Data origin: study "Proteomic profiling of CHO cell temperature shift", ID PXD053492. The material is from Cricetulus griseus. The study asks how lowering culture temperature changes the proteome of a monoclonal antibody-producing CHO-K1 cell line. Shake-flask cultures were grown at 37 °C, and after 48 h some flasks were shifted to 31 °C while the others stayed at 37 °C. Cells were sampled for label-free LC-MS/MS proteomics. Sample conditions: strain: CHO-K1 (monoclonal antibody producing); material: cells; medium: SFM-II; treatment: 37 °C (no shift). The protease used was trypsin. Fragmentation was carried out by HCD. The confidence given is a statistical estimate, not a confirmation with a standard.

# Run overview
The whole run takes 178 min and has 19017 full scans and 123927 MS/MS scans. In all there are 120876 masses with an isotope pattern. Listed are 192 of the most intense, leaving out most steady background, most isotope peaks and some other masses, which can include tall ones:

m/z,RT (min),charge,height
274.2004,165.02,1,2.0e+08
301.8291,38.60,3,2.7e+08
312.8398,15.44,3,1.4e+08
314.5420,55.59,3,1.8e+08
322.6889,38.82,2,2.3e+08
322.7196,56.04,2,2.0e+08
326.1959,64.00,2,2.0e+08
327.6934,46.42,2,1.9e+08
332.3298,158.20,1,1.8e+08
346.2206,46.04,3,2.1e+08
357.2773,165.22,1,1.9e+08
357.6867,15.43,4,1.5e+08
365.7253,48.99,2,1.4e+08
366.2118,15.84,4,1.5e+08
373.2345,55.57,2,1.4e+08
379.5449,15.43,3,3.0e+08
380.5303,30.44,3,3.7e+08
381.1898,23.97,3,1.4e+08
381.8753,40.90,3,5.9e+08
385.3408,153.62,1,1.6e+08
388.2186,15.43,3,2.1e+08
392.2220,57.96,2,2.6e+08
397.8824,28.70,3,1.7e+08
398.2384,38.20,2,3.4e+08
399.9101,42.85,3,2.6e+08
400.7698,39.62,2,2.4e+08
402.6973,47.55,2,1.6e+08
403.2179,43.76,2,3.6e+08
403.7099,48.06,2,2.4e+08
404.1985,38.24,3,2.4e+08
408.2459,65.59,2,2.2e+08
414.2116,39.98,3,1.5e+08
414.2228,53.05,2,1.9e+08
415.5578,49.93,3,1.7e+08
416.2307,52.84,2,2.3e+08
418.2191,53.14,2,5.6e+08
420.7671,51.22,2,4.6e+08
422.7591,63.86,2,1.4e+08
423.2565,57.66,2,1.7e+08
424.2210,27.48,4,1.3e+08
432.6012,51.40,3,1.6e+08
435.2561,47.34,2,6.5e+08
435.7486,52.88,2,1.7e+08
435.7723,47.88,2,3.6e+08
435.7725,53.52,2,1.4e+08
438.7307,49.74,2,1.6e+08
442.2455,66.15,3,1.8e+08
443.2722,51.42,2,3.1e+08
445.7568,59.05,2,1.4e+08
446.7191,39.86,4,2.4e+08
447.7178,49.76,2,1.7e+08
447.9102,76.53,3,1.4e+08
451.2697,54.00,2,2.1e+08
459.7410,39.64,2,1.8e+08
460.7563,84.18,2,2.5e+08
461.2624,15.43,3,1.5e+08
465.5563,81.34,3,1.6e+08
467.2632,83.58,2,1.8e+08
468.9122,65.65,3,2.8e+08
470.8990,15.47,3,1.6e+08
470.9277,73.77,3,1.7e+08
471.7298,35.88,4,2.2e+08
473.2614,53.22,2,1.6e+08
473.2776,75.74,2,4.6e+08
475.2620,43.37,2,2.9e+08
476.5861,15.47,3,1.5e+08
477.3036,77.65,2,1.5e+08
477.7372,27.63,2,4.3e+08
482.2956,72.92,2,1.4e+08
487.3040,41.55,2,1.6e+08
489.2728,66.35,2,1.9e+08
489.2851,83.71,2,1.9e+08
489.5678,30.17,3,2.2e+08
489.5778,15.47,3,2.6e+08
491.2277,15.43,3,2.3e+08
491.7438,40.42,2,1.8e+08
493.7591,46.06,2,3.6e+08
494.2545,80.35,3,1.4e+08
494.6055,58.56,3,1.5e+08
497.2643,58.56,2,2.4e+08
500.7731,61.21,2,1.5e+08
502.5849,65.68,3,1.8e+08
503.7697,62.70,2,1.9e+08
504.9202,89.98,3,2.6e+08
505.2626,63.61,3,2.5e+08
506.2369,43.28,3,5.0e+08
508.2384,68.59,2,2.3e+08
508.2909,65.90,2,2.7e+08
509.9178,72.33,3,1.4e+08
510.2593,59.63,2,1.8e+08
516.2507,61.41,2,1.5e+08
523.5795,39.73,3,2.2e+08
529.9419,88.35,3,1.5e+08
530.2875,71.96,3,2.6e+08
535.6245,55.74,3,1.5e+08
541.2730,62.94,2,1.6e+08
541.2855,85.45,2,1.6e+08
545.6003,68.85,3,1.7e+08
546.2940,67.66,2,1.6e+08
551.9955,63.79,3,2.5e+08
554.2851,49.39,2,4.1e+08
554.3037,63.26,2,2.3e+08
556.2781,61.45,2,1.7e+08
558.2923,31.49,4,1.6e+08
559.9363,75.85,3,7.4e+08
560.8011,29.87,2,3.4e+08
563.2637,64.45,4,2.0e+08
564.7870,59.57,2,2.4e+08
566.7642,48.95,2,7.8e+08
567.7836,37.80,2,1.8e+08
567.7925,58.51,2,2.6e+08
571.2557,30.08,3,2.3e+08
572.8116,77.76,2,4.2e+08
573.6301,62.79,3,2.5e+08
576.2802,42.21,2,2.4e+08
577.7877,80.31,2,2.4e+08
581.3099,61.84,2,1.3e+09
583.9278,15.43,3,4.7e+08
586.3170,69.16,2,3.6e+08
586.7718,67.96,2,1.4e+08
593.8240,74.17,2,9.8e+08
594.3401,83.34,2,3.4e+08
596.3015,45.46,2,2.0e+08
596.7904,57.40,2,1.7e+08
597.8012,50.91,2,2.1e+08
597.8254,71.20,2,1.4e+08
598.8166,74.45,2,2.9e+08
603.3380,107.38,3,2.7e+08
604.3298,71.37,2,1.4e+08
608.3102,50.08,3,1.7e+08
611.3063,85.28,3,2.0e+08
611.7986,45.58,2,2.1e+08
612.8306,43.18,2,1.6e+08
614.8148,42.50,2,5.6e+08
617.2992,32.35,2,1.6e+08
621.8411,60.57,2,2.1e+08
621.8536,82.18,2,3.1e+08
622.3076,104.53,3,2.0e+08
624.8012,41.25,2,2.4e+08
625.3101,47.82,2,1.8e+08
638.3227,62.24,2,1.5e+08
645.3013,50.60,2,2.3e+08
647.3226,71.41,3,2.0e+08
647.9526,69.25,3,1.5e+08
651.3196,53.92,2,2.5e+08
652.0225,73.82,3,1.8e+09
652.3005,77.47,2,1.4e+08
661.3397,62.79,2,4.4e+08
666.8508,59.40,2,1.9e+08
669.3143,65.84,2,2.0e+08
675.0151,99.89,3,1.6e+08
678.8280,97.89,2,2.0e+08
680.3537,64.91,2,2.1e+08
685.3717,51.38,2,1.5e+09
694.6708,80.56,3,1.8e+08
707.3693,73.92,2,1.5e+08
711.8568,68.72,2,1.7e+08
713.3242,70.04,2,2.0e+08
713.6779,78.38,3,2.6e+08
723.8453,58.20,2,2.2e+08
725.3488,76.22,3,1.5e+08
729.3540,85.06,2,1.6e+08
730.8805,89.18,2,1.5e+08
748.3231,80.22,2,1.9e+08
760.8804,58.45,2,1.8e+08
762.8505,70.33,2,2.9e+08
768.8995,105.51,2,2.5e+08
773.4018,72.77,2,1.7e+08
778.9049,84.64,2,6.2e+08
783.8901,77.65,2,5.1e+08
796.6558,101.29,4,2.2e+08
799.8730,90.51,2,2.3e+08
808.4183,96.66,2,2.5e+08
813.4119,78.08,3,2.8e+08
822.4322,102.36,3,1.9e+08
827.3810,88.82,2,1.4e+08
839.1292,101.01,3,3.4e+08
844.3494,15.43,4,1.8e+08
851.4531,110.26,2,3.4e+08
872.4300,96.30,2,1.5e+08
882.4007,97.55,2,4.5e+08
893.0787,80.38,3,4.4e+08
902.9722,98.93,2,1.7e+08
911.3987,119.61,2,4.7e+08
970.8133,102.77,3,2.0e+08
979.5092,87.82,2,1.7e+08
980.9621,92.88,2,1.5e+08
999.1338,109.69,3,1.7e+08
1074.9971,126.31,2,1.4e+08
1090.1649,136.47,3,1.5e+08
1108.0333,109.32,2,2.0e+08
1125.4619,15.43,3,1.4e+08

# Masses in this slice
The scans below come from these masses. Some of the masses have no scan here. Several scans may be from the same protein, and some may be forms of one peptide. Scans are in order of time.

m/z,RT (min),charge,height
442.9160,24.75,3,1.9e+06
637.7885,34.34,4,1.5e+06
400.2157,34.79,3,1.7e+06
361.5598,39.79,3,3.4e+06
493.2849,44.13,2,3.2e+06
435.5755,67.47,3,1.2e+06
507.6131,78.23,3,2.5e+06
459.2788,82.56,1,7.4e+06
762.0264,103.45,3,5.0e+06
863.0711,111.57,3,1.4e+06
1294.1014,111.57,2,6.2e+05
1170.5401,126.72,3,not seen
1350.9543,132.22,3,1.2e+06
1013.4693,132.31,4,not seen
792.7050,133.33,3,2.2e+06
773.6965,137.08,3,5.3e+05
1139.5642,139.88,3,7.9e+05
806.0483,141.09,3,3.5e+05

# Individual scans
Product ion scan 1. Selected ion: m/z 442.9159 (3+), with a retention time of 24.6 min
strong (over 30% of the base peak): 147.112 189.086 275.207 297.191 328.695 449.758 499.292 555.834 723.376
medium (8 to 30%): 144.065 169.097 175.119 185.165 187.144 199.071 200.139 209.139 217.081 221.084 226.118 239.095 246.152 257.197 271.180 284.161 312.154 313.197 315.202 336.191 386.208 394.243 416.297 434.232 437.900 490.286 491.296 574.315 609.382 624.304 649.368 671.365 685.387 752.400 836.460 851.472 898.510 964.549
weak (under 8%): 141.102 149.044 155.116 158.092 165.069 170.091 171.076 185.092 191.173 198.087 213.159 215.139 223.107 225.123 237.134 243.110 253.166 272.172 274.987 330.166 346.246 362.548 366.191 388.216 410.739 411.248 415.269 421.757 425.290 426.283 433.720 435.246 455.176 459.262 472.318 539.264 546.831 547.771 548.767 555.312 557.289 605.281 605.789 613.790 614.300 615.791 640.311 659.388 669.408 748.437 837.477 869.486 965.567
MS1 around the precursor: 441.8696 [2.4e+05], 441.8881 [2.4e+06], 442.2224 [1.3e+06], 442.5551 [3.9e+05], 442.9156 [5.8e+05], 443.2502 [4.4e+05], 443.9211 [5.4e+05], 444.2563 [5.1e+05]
Ranking:
  DTIVGRPPTDKK (0.99)
Peak identities: {"147.112": "y1", "275.207": "y2", "685.387": "y6", "898.510": "y8", "449.758": "y8++", "499.292": "y9++", "555.834": "y10++", "217.081": "b2", "330.166": "b3", "836.460": "b8", "257.197": "y2-H2O", "490.286": "y9-H2O++", "546.831": "y10-H2O++", "199.071": "b2-H2O", "312.154": "b3-H2O", "189.086": "a2", "313.197": "int VGR", "426.283": "int IVGR"}

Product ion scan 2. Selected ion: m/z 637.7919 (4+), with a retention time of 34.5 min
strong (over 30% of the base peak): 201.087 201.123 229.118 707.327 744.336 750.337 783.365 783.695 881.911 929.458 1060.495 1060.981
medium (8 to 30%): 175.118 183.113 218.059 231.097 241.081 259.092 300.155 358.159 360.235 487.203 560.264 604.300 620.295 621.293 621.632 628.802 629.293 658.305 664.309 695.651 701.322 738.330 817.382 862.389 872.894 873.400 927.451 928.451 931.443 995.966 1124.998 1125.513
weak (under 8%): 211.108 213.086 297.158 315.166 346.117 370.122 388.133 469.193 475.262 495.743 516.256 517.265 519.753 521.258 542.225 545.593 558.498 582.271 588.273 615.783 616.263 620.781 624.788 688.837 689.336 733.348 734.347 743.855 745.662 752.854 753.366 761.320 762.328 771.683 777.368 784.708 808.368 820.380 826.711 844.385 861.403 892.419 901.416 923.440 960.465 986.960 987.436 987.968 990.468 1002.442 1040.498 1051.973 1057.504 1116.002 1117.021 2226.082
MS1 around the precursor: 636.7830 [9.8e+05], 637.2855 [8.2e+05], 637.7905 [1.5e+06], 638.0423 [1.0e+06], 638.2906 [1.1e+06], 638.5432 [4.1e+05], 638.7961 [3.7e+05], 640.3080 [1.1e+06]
Ranking: unknown

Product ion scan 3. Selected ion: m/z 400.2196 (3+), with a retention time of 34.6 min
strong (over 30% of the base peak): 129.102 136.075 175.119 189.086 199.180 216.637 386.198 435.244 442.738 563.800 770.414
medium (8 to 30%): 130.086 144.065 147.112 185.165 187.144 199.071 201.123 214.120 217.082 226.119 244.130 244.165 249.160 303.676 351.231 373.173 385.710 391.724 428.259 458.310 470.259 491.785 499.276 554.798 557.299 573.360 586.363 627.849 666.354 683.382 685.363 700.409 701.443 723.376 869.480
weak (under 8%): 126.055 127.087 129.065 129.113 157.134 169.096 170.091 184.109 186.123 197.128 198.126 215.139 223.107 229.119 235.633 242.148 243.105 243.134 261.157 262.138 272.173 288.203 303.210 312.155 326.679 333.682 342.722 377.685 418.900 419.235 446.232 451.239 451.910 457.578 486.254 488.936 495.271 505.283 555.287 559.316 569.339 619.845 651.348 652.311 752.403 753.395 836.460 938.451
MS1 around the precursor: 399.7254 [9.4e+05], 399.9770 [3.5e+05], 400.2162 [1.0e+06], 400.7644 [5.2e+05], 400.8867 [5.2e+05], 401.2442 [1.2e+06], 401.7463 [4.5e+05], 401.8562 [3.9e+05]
Relative to scan 1, the neutral mass is about 128.09 Da lighter. The peaks in common include that scan's b2, b8 and y1. Shifted by that mass, divided by the ion's charge: scan 1's y8 to 770.414 (y7 here), y8++ to 385.710 (y7++ here), y9++ to 435.244 (y8++ here), y10++ to 491.785 (y9++ here).
Ranking:
  DTIVGRPPTDK (0.99)
Peak identities: {"147.112": "y1", "262.138": "y2", "770.414": "y7", "385.710": "y7++", "869.480": "y8", "435.244": "y8++", "491.785": "y9++", "217.082": "b2", "486.254": "b5", "836.460": "b8", "129.102": "y1-H2O", "130.086": "y1-NH3", "244.130": "y2-H2O", "752.403": "y7-H2O", "199.071": "b2-H2O", "312.155": "b3-H2O", "189.086": "a2", "129.113": "immonium R"}

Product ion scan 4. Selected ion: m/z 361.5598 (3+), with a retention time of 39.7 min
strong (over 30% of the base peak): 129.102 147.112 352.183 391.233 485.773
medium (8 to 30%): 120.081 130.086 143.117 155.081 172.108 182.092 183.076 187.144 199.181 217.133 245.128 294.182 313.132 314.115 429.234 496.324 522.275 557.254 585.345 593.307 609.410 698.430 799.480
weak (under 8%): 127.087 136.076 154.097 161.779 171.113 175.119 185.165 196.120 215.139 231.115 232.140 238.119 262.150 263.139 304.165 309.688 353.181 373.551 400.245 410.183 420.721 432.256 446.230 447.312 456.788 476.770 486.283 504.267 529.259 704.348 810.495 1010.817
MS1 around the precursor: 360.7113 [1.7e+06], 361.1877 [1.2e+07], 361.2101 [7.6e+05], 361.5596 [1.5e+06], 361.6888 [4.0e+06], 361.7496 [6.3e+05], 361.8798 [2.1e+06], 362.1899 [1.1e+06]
Ranking:
  AVITIQRPGK (0.99)
Peak identities: {"147.112": "y1", "585.345": "y5", "698.430": "y6", "799.480": "y7", "400.245": "y7++", "456.788": "y8++", "171.113": "b2", "129.102": "y1-H2O", "130.086": "y1-NH3", "391.233": "y7-H2O++", "143.117": "a2"}

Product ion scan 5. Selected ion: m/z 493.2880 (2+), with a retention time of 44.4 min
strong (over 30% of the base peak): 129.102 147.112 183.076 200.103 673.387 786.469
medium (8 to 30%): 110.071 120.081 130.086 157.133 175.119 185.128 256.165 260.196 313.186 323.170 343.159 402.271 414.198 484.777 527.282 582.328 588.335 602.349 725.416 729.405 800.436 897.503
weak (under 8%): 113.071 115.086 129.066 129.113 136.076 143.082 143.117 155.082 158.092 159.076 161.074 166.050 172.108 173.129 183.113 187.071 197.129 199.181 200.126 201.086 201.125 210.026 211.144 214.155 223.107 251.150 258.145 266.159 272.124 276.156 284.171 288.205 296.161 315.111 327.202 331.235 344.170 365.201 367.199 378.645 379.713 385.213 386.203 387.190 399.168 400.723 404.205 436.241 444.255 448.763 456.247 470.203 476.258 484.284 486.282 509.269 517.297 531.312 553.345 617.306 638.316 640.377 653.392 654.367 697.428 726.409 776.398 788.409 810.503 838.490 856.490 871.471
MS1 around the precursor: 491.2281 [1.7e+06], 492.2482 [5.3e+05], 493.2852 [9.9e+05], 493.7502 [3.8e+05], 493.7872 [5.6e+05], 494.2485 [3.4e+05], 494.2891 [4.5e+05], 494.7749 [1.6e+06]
Ranking:
  AQIAAEAAIK (0.99)
Peak identities: {"147.112": "y1", "260.196": "y2", "331.235": "y3", "402.271": "y4", "531.312": "y5", "266.159": "y5++", "602.349": "y6", "673.387": "y7", "786.469": "y8", "200.103": "b2", "313.186": "b3", "129.102": "y1-H2O", "130.086": "y1-NH3", "897.503": "y9-NH3", "448.763": "y9-H2O++", "183.076": "b2-NH3", "296.161": "b3-NH3", "367.199": "b4-NH3", "638.316": "b7-NH3", "172.108": "a2", "484.284": "prec-H2O++", "484.777": "prec-NH3++", "115.086": "int AA-CO", "143.082": "int AA", "201.086": "int AE", "272.124": "int AAE", "343.159": "int AAEA"}
Likely also present: LAAFGQLHK, 2+, precursor 492.78. Ions: b2 185.128, b3 256.165, y2 284.171, y6 729.405, y7 800.436, y8 871.471

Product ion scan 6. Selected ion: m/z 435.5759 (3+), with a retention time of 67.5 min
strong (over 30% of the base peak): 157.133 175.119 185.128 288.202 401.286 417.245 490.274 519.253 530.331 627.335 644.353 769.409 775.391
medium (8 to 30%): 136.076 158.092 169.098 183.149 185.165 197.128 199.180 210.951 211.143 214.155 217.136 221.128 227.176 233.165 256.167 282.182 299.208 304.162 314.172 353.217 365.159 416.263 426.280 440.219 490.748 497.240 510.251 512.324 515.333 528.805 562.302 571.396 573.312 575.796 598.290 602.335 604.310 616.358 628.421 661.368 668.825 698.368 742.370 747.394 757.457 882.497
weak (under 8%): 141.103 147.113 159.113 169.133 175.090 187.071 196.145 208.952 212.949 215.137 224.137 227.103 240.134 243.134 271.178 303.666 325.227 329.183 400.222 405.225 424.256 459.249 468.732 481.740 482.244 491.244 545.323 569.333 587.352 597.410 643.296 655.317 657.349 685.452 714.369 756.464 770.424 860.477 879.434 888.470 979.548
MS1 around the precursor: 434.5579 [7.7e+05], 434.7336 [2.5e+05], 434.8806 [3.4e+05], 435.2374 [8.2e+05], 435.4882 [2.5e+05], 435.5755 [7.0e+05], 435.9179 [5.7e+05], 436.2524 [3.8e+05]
Ranking:
  TFRPAAMLIER (0.99)
Peak identities: {"175.119": "y1", "304.162": "y2", "417.245": "y3", "530.331": "y4", "661.368": "y5", "528.805": "y9++", "602.335": "y10++", "405.225": "b3", "573.312": "b5", "644.353": "b6", "775.391": "b7", "888.470": "b8", "158.092": "y1-NH3", "400.222": "y3-NH3", "512.324": "y4-H2O", "882.497": "y8-H2O", "221.128": "a2", "616.358": "a6", "747.394": "a7", "860.477": "a8", "240.134": "int PAA"}
Likely also present: LRDEEVHTGLGELLR, 4+, precursor 434.99. Ions: y2 288.202, y3 401.286, y5 587.352, b6 742.370, y7 757.457, b7 879.434

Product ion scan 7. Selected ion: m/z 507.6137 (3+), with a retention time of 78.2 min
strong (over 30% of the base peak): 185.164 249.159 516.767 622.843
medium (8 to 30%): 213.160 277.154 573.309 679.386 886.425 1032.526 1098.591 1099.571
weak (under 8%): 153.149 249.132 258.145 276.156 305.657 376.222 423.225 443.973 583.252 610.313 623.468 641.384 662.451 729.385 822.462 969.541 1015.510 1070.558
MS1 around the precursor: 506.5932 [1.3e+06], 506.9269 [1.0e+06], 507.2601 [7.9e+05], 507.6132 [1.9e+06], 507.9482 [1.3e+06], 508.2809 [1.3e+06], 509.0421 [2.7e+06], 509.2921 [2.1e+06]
Ranking:
  YIVLPRPVC(+57.02)FEK (0.99)
Peak identities: {"276.156": "y2", "423.225": "y3", "583.252": "y4", "1032.526": "y8", "516.767": "y8++", "573.309": "y9++", "622.843": "y10++", "679.386": "y11++", "277.154": "b2", "376.222": "b3", "258.145": "y2-H2O", "1015.510": "y8-NH3", "249.159": "a2", "185.164": "int IV-CO", "213.160": "int IV", "610.313": "int PRPVC(+57.02)"}

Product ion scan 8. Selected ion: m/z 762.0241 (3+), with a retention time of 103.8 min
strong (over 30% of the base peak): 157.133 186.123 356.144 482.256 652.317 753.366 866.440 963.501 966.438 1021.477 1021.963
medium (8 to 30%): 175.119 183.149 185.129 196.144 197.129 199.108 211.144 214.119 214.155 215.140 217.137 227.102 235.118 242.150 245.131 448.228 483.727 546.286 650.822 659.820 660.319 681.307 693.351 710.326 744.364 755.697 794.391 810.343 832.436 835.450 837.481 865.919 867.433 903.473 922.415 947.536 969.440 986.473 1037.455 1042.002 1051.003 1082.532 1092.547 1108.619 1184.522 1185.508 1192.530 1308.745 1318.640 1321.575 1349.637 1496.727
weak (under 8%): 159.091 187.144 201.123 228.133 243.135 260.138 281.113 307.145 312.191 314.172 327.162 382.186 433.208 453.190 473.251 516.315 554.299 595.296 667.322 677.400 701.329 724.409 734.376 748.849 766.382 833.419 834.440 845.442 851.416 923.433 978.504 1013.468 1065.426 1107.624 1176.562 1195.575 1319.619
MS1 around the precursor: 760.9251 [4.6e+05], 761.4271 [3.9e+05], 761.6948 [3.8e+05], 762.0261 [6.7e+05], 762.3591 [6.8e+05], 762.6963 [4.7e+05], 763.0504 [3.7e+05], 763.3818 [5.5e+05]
Ranking:
  VGHSNWLGDPEEPLTGFSWR (0.90)
Peak identities: {"175.119": "y1", "448.228": "y3", "595.296": "y4", "652.317": "y5", "753.366": "y6", "866.440": "y7", "963.501": "y8", "482.256": "y8++", "1092.547": "y9", "1318.640": "y11", "659.820": "y11++", "681.307": "b6", "794.391": "b7", "851.416": "b8", "966.438": "b9", "483.727": "b9++", "1192.530": "b11", "1321.575": "b12", "473.251": "y8-H2O++", "650.822": "y11-H2O++", "312.191": "int PLT", "356.144": "int PEE", "667.322": "int PEEPLT", "159.091": "immonium W", "660.319": "y11++ isotope"}

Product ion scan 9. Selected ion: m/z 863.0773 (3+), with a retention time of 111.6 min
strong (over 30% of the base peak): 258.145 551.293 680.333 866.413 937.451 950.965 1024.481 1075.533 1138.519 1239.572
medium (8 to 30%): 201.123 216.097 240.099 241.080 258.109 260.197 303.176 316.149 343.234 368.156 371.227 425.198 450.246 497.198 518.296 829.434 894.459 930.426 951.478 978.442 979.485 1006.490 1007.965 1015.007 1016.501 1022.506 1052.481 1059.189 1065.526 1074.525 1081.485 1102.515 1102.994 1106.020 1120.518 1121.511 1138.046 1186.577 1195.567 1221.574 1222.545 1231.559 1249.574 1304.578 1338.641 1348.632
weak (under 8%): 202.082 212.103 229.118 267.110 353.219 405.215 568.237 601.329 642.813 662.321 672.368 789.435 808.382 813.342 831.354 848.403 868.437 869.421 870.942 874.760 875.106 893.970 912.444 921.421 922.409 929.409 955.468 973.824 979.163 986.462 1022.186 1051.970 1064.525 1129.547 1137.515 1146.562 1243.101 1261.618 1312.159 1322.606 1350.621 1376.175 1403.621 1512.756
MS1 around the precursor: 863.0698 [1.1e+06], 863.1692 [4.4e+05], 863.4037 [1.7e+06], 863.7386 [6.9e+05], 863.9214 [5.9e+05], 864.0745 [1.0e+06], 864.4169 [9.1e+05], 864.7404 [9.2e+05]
Ranking:
  SLGIFTAGGSGDGEVTNSAWETFQR (0.90)
Peak identities: {"303.176": "y2", "450.246": "y3", "551.293": "y4", "680.333": "y5", "866.413": "y6", "937.451": "y7", "1024.481": "y8", "1138.519": "y9", "1239.572": "y10", "1338.641": "y11", "201.123": "b2", "258.145": "b3", "371.227": "b4", "518.296": "b5", "1120.518": "b13", "1249.574": "b14", "1348.632": "b15", "662.321": "y5-H2O", "848.403": "y6-H2O", "425.198": "y6-NH3++", "1222.545": "y10-NH3", "353.219": "b4-H2O", "601.329": "b6-H2O", "672.368": "b7-H2O", "1102.515": "b13-H2O", "1231.559": "b14-H2O", "343.234": "a4", "1221.574": "a14", "202.082": "int NS", "216.097": "int TN", "229.118": "int EV"}

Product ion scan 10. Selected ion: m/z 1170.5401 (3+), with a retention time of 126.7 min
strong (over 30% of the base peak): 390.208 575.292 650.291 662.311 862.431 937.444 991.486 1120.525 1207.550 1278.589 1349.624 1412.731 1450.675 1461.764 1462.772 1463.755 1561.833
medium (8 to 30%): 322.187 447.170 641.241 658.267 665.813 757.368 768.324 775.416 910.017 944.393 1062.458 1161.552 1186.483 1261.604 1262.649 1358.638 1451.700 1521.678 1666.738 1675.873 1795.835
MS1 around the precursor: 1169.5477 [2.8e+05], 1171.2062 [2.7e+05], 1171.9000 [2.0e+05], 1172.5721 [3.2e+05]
Ranking:
  QADDDIQGTQNLLTSIESETAASEESLSNASQR isolated at M+1 (0.90)
Peak identities: {"390.208": "y3", "575.292": "y5", "662.311": "y6", "775.416": "y7", "862.431": "y8", "991.486": "y9", "1120.525": "y10", "1207.550": "y11", "1278.589": "y12", "1349.624": "y13", "1450.675": "y14", "1666.738": "y16", "658.267": "b6", "944.393": "b9", "1186.483": "b11", "641.241": "b6-NH3", "768.324": "b7-H2O", "447.170": "int ESET"}

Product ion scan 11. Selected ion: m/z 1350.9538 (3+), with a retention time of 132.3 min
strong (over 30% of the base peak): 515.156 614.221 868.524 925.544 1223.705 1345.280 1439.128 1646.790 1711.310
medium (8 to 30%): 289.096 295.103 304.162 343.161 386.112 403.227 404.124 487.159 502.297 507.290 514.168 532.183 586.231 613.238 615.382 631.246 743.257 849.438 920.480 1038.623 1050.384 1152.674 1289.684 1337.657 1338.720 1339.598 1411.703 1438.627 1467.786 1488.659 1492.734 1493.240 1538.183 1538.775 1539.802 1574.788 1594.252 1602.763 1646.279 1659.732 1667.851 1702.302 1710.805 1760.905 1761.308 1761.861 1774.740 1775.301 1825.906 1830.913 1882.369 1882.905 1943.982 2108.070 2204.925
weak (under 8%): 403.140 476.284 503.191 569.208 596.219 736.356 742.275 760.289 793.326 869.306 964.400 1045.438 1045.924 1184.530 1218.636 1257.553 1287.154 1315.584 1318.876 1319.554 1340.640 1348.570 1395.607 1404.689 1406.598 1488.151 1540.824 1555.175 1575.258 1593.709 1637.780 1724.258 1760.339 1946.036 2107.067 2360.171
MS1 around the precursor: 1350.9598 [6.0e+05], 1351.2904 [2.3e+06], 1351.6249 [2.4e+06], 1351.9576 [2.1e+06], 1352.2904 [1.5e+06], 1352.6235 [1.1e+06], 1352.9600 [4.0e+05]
Ranking:
  QC(+57.02)NEVESGYYFTTLDHYIYEAEDANLGPGVIVVER (0.99)
Peak identities: {"304.162": "y2", "403.227": "y3", "502.297": "y4", "615.382": "y5", "868.524": "y8", "925.544": "y9", "1038.623": "y10", "1152.674": "y11", "1223.705": "y12", "1338.720": "y13", "1467.786": "y14", "1667.851": "y16", "1830.913": "y17", "1943.982": "y18", "2107.067": "y19", "1287.154": "y23++", "1337.657": "y24++", "1492.734": "y26++", "1602.763": "y28++", "1646.279": "y29++", "1710.805": "y30++", "1760.339": "y31++", "289.096": "b2", "403.140": "b3", "532.183": "b4", "631.246": "b5", "760.289": "b6", "1775.301": "b31++", "1594.252": "y28-NH3++", "1637.780": "y29-NH3++", "1702.302": "y30-NH3++", "386.112": "b3-NH3", "514.168": "b4-H2O", "515.156": "b4-NH3", "613.238": "b5-H2O", "614.221": "b5-NH3", "742.275": "b6-H2O", "743.257": "b6-NH3", "1050.384": "b9-NH3", "964.400": "b16-NH3++", "1045.438": "b17-H2O++", "1045.924": "b17-NH3++", "1348.570": "b22-NH3++", "1555.175": "b26-NH3++", "1345.280": "prec-NH3+++", "343.161": "int NEV", "404.124": "int C(+57.02)NE", "503.191": "int C(+57.02)NEV", "1493.240": "y26++ isotope", "2108.070": "y19 isotope"}
Likely also present: GILGYTEDQVVSC(+57.02)NFNSDSHSSTFDAGAGIALNDNFVK, 3+, precursor 1350.61. Ions: y4 507.290, y6 736.356, y7 849.438, y8 920.480, y12 1218.636, y13 1289.684

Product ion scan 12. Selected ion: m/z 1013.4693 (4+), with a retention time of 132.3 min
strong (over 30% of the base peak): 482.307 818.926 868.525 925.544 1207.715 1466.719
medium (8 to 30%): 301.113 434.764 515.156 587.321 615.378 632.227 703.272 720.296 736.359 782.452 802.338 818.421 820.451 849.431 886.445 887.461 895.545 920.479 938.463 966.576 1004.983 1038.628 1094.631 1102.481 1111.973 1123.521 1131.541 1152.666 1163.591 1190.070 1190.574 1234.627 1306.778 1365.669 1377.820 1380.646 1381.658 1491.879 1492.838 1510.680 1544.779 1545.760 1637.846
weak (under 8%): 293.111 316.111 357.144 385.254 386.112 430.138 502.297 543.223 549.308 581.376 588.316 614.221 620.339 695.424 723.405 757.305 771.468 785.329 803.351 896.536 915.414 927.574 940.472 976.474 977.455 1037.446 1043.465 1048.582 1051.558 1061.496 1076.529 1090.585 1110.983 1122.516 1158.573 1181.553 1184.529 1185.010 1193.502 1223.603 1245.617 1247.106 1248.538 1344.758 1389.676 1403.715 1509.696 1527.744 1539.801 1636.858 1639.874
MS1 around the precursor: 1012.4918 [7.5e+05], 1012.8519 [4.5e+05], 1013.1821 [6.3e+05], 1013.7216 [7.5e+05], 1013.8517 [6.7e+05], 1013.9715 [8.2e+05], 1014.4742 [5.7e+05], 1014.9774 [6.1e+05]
The same neutral mass as scan 11, in a different charge state and at about the same time. Shared peaks include scan 11's y4, y5, y8, y9, y10 and y11.
Ranking:
  QC(+57.02)NEVESGYYFTTLDHYIYEAEDANLGPGVIVVER (0.60)
  something else (0.40)
Peak identities: {"502.297": "y4", "615.378": "y5", "771.468": "y7", "868.525": "y8", "434.764": "y8++", "925.544": "y9", "1038.628": "y10", "1152.666": "y11", "1110.983": "b18++", "386.112": "b3-NH3", "515.156": "b4-NH3", "614.221": "b5-NH3", "1102.481": "b18-NH3++"}
Likely also present: ADC(+57.02)TITMADSDLLALMTGK, 2+, precursor 1013.97. Ions: y5 549.308, y6 620.339, y11 1163.591, y12 1234.627, y13 1365.669, y14 1466.719

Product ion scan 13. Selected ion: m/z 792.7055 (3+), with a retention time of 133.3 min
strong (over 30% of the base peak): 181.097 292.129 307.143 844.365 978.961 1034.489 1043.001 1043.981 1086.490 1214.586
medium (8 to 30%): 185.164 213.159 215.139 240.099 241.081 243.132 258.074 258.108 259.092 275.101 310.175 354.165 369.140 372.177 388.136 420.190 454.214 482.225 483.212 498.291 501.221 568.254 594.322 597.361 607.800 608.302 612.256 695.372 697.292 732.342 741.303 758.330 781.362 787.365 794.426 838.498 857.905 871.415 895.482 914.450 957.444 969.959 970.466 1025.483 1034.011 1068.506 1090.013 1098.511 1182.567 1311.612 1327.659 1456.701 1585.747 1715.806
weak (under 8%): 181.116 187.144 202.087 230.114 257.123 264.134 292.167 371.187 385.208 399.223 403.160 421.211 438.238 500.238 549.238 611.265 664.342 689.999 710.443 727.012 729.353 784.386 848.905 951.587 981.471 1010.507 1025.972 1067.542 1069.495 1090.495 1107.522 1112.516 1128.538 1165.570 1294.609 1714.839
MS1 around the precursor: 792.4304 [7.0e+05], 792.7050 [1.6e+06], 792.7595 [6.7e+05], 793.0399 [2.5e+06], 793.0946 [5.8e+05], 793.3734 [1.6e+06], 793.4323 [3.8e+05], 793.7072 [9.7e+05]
Ranking:
  YQQELEEEIKELFENFC(+57.02)K (0.99)
Peak identities: {"307.143": "y2", "454.214": "y3", "568.254": "y4", "697.292": "y5", "844.365": "y6", "957.444": "y7", "1086.490": "y8", "1214.586": "y9", "607.800": "y9++", "1327.659": "y10", "664.342": "y10++", "1456.701": "y11", "1585.747": "y12", "857.905": "y13++", "914.450": "y14++", "978.961": "y15++", "1043.001": "y16++", "292.129": "b2", "420.190": "b3", "549.238": "b4", "784.386": "y12-H2O++", "848.905": "y13-H2O++", "969.959": "y15-H2O++", "970.466": "y15-NH3++", "1034.011": "y16-H2O++", "1034.489": "y16-NH3++", "1098.511": "y17-NH3++", "275.101": "b2-NH3", "403.160": "b3-NH3", "264.134": "a2", "215.139": "int EL-CO", "230.114": "int QE-CO", "240.099": "int QE-H2O", "241.081": "int EE-H2O", "243.132": "int EL", "257.123": "int QQ", "258.108": "int QE", "259.092": "int EE", "354.165": "int ELE-H2O", "372.177": "int ELE", "388.136": "int EEE", "500.238": "int QELE", "501.221": "int ELEE", "608.302": "y9++ isotope"}
Likely also present: VIEGVVLQLLEDGDTVTGVQYK, 3+, precursor 792.43. Ions: b2 213.159, y2 310.175, b4 399.223, b5 498.291, y5 594.322, b6 597.361, y6 695.372, b7 710.443, b8 838.498, y8 895.482, b9 951.587, y9 1010.507, y11 1182.567, y12 1311.612

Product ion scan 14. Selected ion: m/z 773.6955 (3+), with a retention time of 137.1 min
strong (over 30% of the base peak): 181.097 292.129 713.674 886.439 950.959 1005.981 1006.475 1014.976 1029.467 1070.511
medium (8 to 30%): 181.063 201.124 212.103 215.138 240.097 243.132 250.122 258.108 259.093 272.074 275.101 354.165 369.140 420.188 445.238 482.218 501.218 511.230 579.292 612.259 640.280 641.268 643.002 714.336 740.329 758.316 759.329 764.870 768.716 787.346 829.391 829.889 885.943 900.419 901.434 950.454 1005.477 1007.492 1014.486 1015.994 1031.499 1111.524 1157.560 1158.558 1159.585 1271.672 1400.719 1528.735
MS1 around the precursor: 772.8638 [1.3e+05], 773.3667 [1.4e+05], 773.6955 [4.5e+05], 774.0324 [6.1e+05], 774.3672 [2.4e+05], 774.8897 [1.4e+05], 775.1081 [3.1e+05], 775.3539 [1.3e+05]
Against scan 13, the neutral mass is about 57.03 Da lighter. Recurring here: that scan's b2 and b3. Moved by the same mass: that scan's y4 to 511.230, y6 to 787.346, y7 to 900.419, y8 to 1029.467, y9 to 1157.560.
Ranking:
  YQQELEEEIKELFENFCK (0.99)
Peak identities: {"250.122": "y2", "511.230": "y4", "640.280": "y5", "787.346": "y6", "900.419": "y7", "1029.467": "y8", "1157.560": "y9", "579.292": "y9++", "1528.735": "y12", "764.870": "y12++", "829.391": "y13++", "885.943": "y14++", "950.454": "y15++", "1014.486": "y16++", "292.129": "b2", "420.188": "b3", "1005.477": "y16-H2O++", "1005.981": "y16-NH3++", "275.101": "b2-NH3", "501.218": "int ELEE", "829.889": "y13++ isotope", "950.959": "y15++ isotope", "1006.475": "y16-NH3++ isotope"}

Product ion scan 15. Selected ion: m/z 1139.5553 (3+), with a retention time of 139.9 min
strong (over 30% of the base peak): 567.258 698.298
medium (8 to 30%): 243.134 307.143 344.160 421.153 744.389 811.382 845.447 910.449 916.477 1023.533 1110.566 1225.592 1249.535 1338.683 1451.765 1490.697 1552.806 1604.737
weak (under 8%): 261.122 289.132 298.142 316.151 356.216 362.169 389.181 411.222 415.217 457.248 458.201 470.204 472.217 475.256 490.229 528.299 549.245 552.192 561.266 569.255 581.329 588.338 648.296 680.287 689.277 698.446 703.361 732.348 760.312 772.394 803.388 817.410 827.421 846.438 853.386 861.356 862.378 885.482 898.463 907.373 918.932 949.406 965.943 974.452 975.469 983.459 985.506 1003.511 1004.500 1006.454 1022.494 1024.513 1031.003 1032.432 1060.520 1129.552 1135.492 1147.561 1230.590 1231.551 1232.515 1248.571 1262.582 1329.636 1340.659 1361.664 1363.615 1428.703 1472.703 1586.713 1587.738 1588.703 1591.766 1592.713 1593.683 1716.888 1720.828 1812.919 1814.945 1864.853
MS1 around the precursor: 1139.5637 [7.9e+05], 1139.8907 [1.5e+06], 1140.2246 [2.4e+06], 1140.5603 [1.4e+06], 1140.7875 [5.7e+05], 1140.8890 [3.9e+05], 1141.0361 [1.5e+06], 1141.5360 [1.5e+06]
Ranking:
  LELPQYTASGSDVENPYTLIDSLVLMPYC(+57.02)K (0.99)
Peak identities: {"307.143": "y2", "470.204": "y3", "567.258": "y4", "698.298": "y5", "811.382": "y6", "910.449": "y7", "1023.533": "y8", "1110.566": "y9", "1225.592": "y10", "1338.683": "y11", "1451.765": "y12", "1552.806": "y13", "1812.919": "y15", "243.134": "b2", "356.216": "b3", "581.329": "b5", "744.389": "b6", "845.447": "b7", "916.477": "b8", "1003.511": "b9", "1060.520": "b10", "1147.561": "b11", "1262.582": "b12", "1361.664": "b13", "1490.697": "b14", "1604.737": "b15", "1864.853": "b17", "289.132": "y2-H2O", "549.245": "y4-H2O", "827.421": "b7-H2O", "898.463": "b8-H2O", "985.506": "b9-H2O", "1129.552": "b11-H2O", "1472.703": "b14-H2O", "1586.713": "b15-H2O", "261.122": "int PY", "298.142": "int IDS-H2O", "316.151": "int IDS", "344.160": "int PYT-H2O", "362.169": "int PYT", "389.181": "int PQY", "415.217": "int DSLV", "421.153": "int PYC(+57.02)", "475.256": "int PYTL", "490.229": "int PQYT", "552.192": "int MPYC(+57.02)", "561.266": "int PQYTA", "588.338": "int PYTLI", "648.296": "int PQYTAS", "703.361": "int PYTLID"}

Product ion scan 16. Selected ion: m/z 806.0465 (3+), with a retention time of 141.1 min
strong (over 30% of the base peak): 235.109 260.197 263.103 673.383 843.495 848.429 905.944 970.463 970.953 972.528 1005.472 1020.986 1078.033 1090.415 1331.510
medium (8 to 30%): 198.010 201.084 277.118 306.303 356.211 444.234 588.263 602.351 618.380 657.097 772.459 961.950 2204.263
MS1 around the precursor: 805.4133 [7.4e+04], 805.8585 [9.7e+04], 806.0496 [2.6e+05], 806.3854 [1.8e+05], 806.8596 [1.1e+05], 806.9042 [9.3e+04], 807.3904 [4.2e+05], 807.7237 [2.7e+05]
Ranking:
  DFLTEDSADLDSIEAVANEVLK, carrying a sodium ion in place of a proton (+21.982 Da) at an undetermined site (0.90)
Peak identities: {"260.197": "y2", "602.351": "y5", "673.383": "y6", "772.459": "y7", "843.495": "y8", "972.528": "y9", "848.429": "y16++", "905.944": "y17++", "970.463": "y18++", "1020.986": "y19++", "263.103": "b2", "1331.510": "b12", "961.950": "y18-NH3++", "588.263": "b5-H2O", "235.109": "a2"}

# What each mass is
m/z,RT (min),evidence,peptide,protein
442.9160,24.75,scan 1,DTIVGRPPTDKK,Atl3
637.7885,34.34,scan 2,no label,-
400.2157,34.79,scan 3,DTIVGRPPTDK,Atl3
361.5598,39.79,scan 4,AVITIQRPGK,Laminin subunit beta-1 (A0A061I094)
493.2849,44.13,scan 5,AQIAAEAAIK,Laminin subunit beta-1 (A0A061I094)
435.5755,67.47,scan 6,TFRPAAMLIER,Laminin subunit beta-1 (A0A061I094)
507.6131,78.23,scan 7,YIVLPRPVC(+57.02)FEK,Laminin subunit beta-1 (A0A061I094)
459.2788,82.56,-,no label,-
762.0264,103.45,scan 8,VGHSNWLGDPEEPLTGFSWR,Atl3
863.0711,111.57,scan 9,SLGIFTAGGSGDGEVTNSAWETFQR,Laminin subunit beta-1 (A0A061I094)
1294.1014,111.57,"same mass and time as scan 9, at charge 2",SLGIFTAGGSGDGEVTNSAWETFQR,Laminin subunit beta-1 (A0A061I094)
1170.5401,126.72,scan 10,QADDDIQGTQNLLTSIESETAASEESLSNASQR isolated at M+1,Laminin subunit beta-1 (A0A061I094)
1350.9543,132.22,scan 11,QC(+57.02)NEVESGYYFTTLDHYIYEAEDANLGPGVIVVER,Laminin subunit beta-1 (A0A061I094)
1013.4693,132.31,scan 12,QC(+57.02)NEVESGYYFTTLDHYIYEAEDANLGPGVIVVER (uncertain),"Laminin subunit beta-1 (A0A061I094), if the peptide is right"
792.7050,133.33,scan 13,YQQELEEEIKELFENFC(+57.02)K,Atl3
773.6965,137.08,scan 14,YQQELEEEIKELFENFCK,Atl3
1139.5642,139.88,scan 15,LELPQYTASGSDVENPYTLIDSLVLMPYC(+57.02)K,Laminin subunit beta-1 (A0A061I094)
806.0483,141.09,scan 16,DFLTEDSADLDSIEAVANEVLK with a sodium ion in place of a proton (+21.982 Da); the site is not settled,Laminin subunit beta-1 (A0A061I094)

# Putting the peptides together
- Scans 1, 3, 8, 13 and 14: 4 peptides of Atlastin GTPase 3 (Atl3, A0A8C2QK54). These scans cover residues 89-108, 412-429 and 527-538 of its 540 residues.
- Scans 4, 5, 6, 7, 9, 10, 11, 15 and 16: 9 peptides of Laminin subunit beta-1 (H671_5g13632, A0A061I094). These scans cover residues 216-226, 613-647, 701-710, 737-748, 756-810, 1583-1604 and 1679-1721 of its 1860 residues. Scan 12 may belong here too.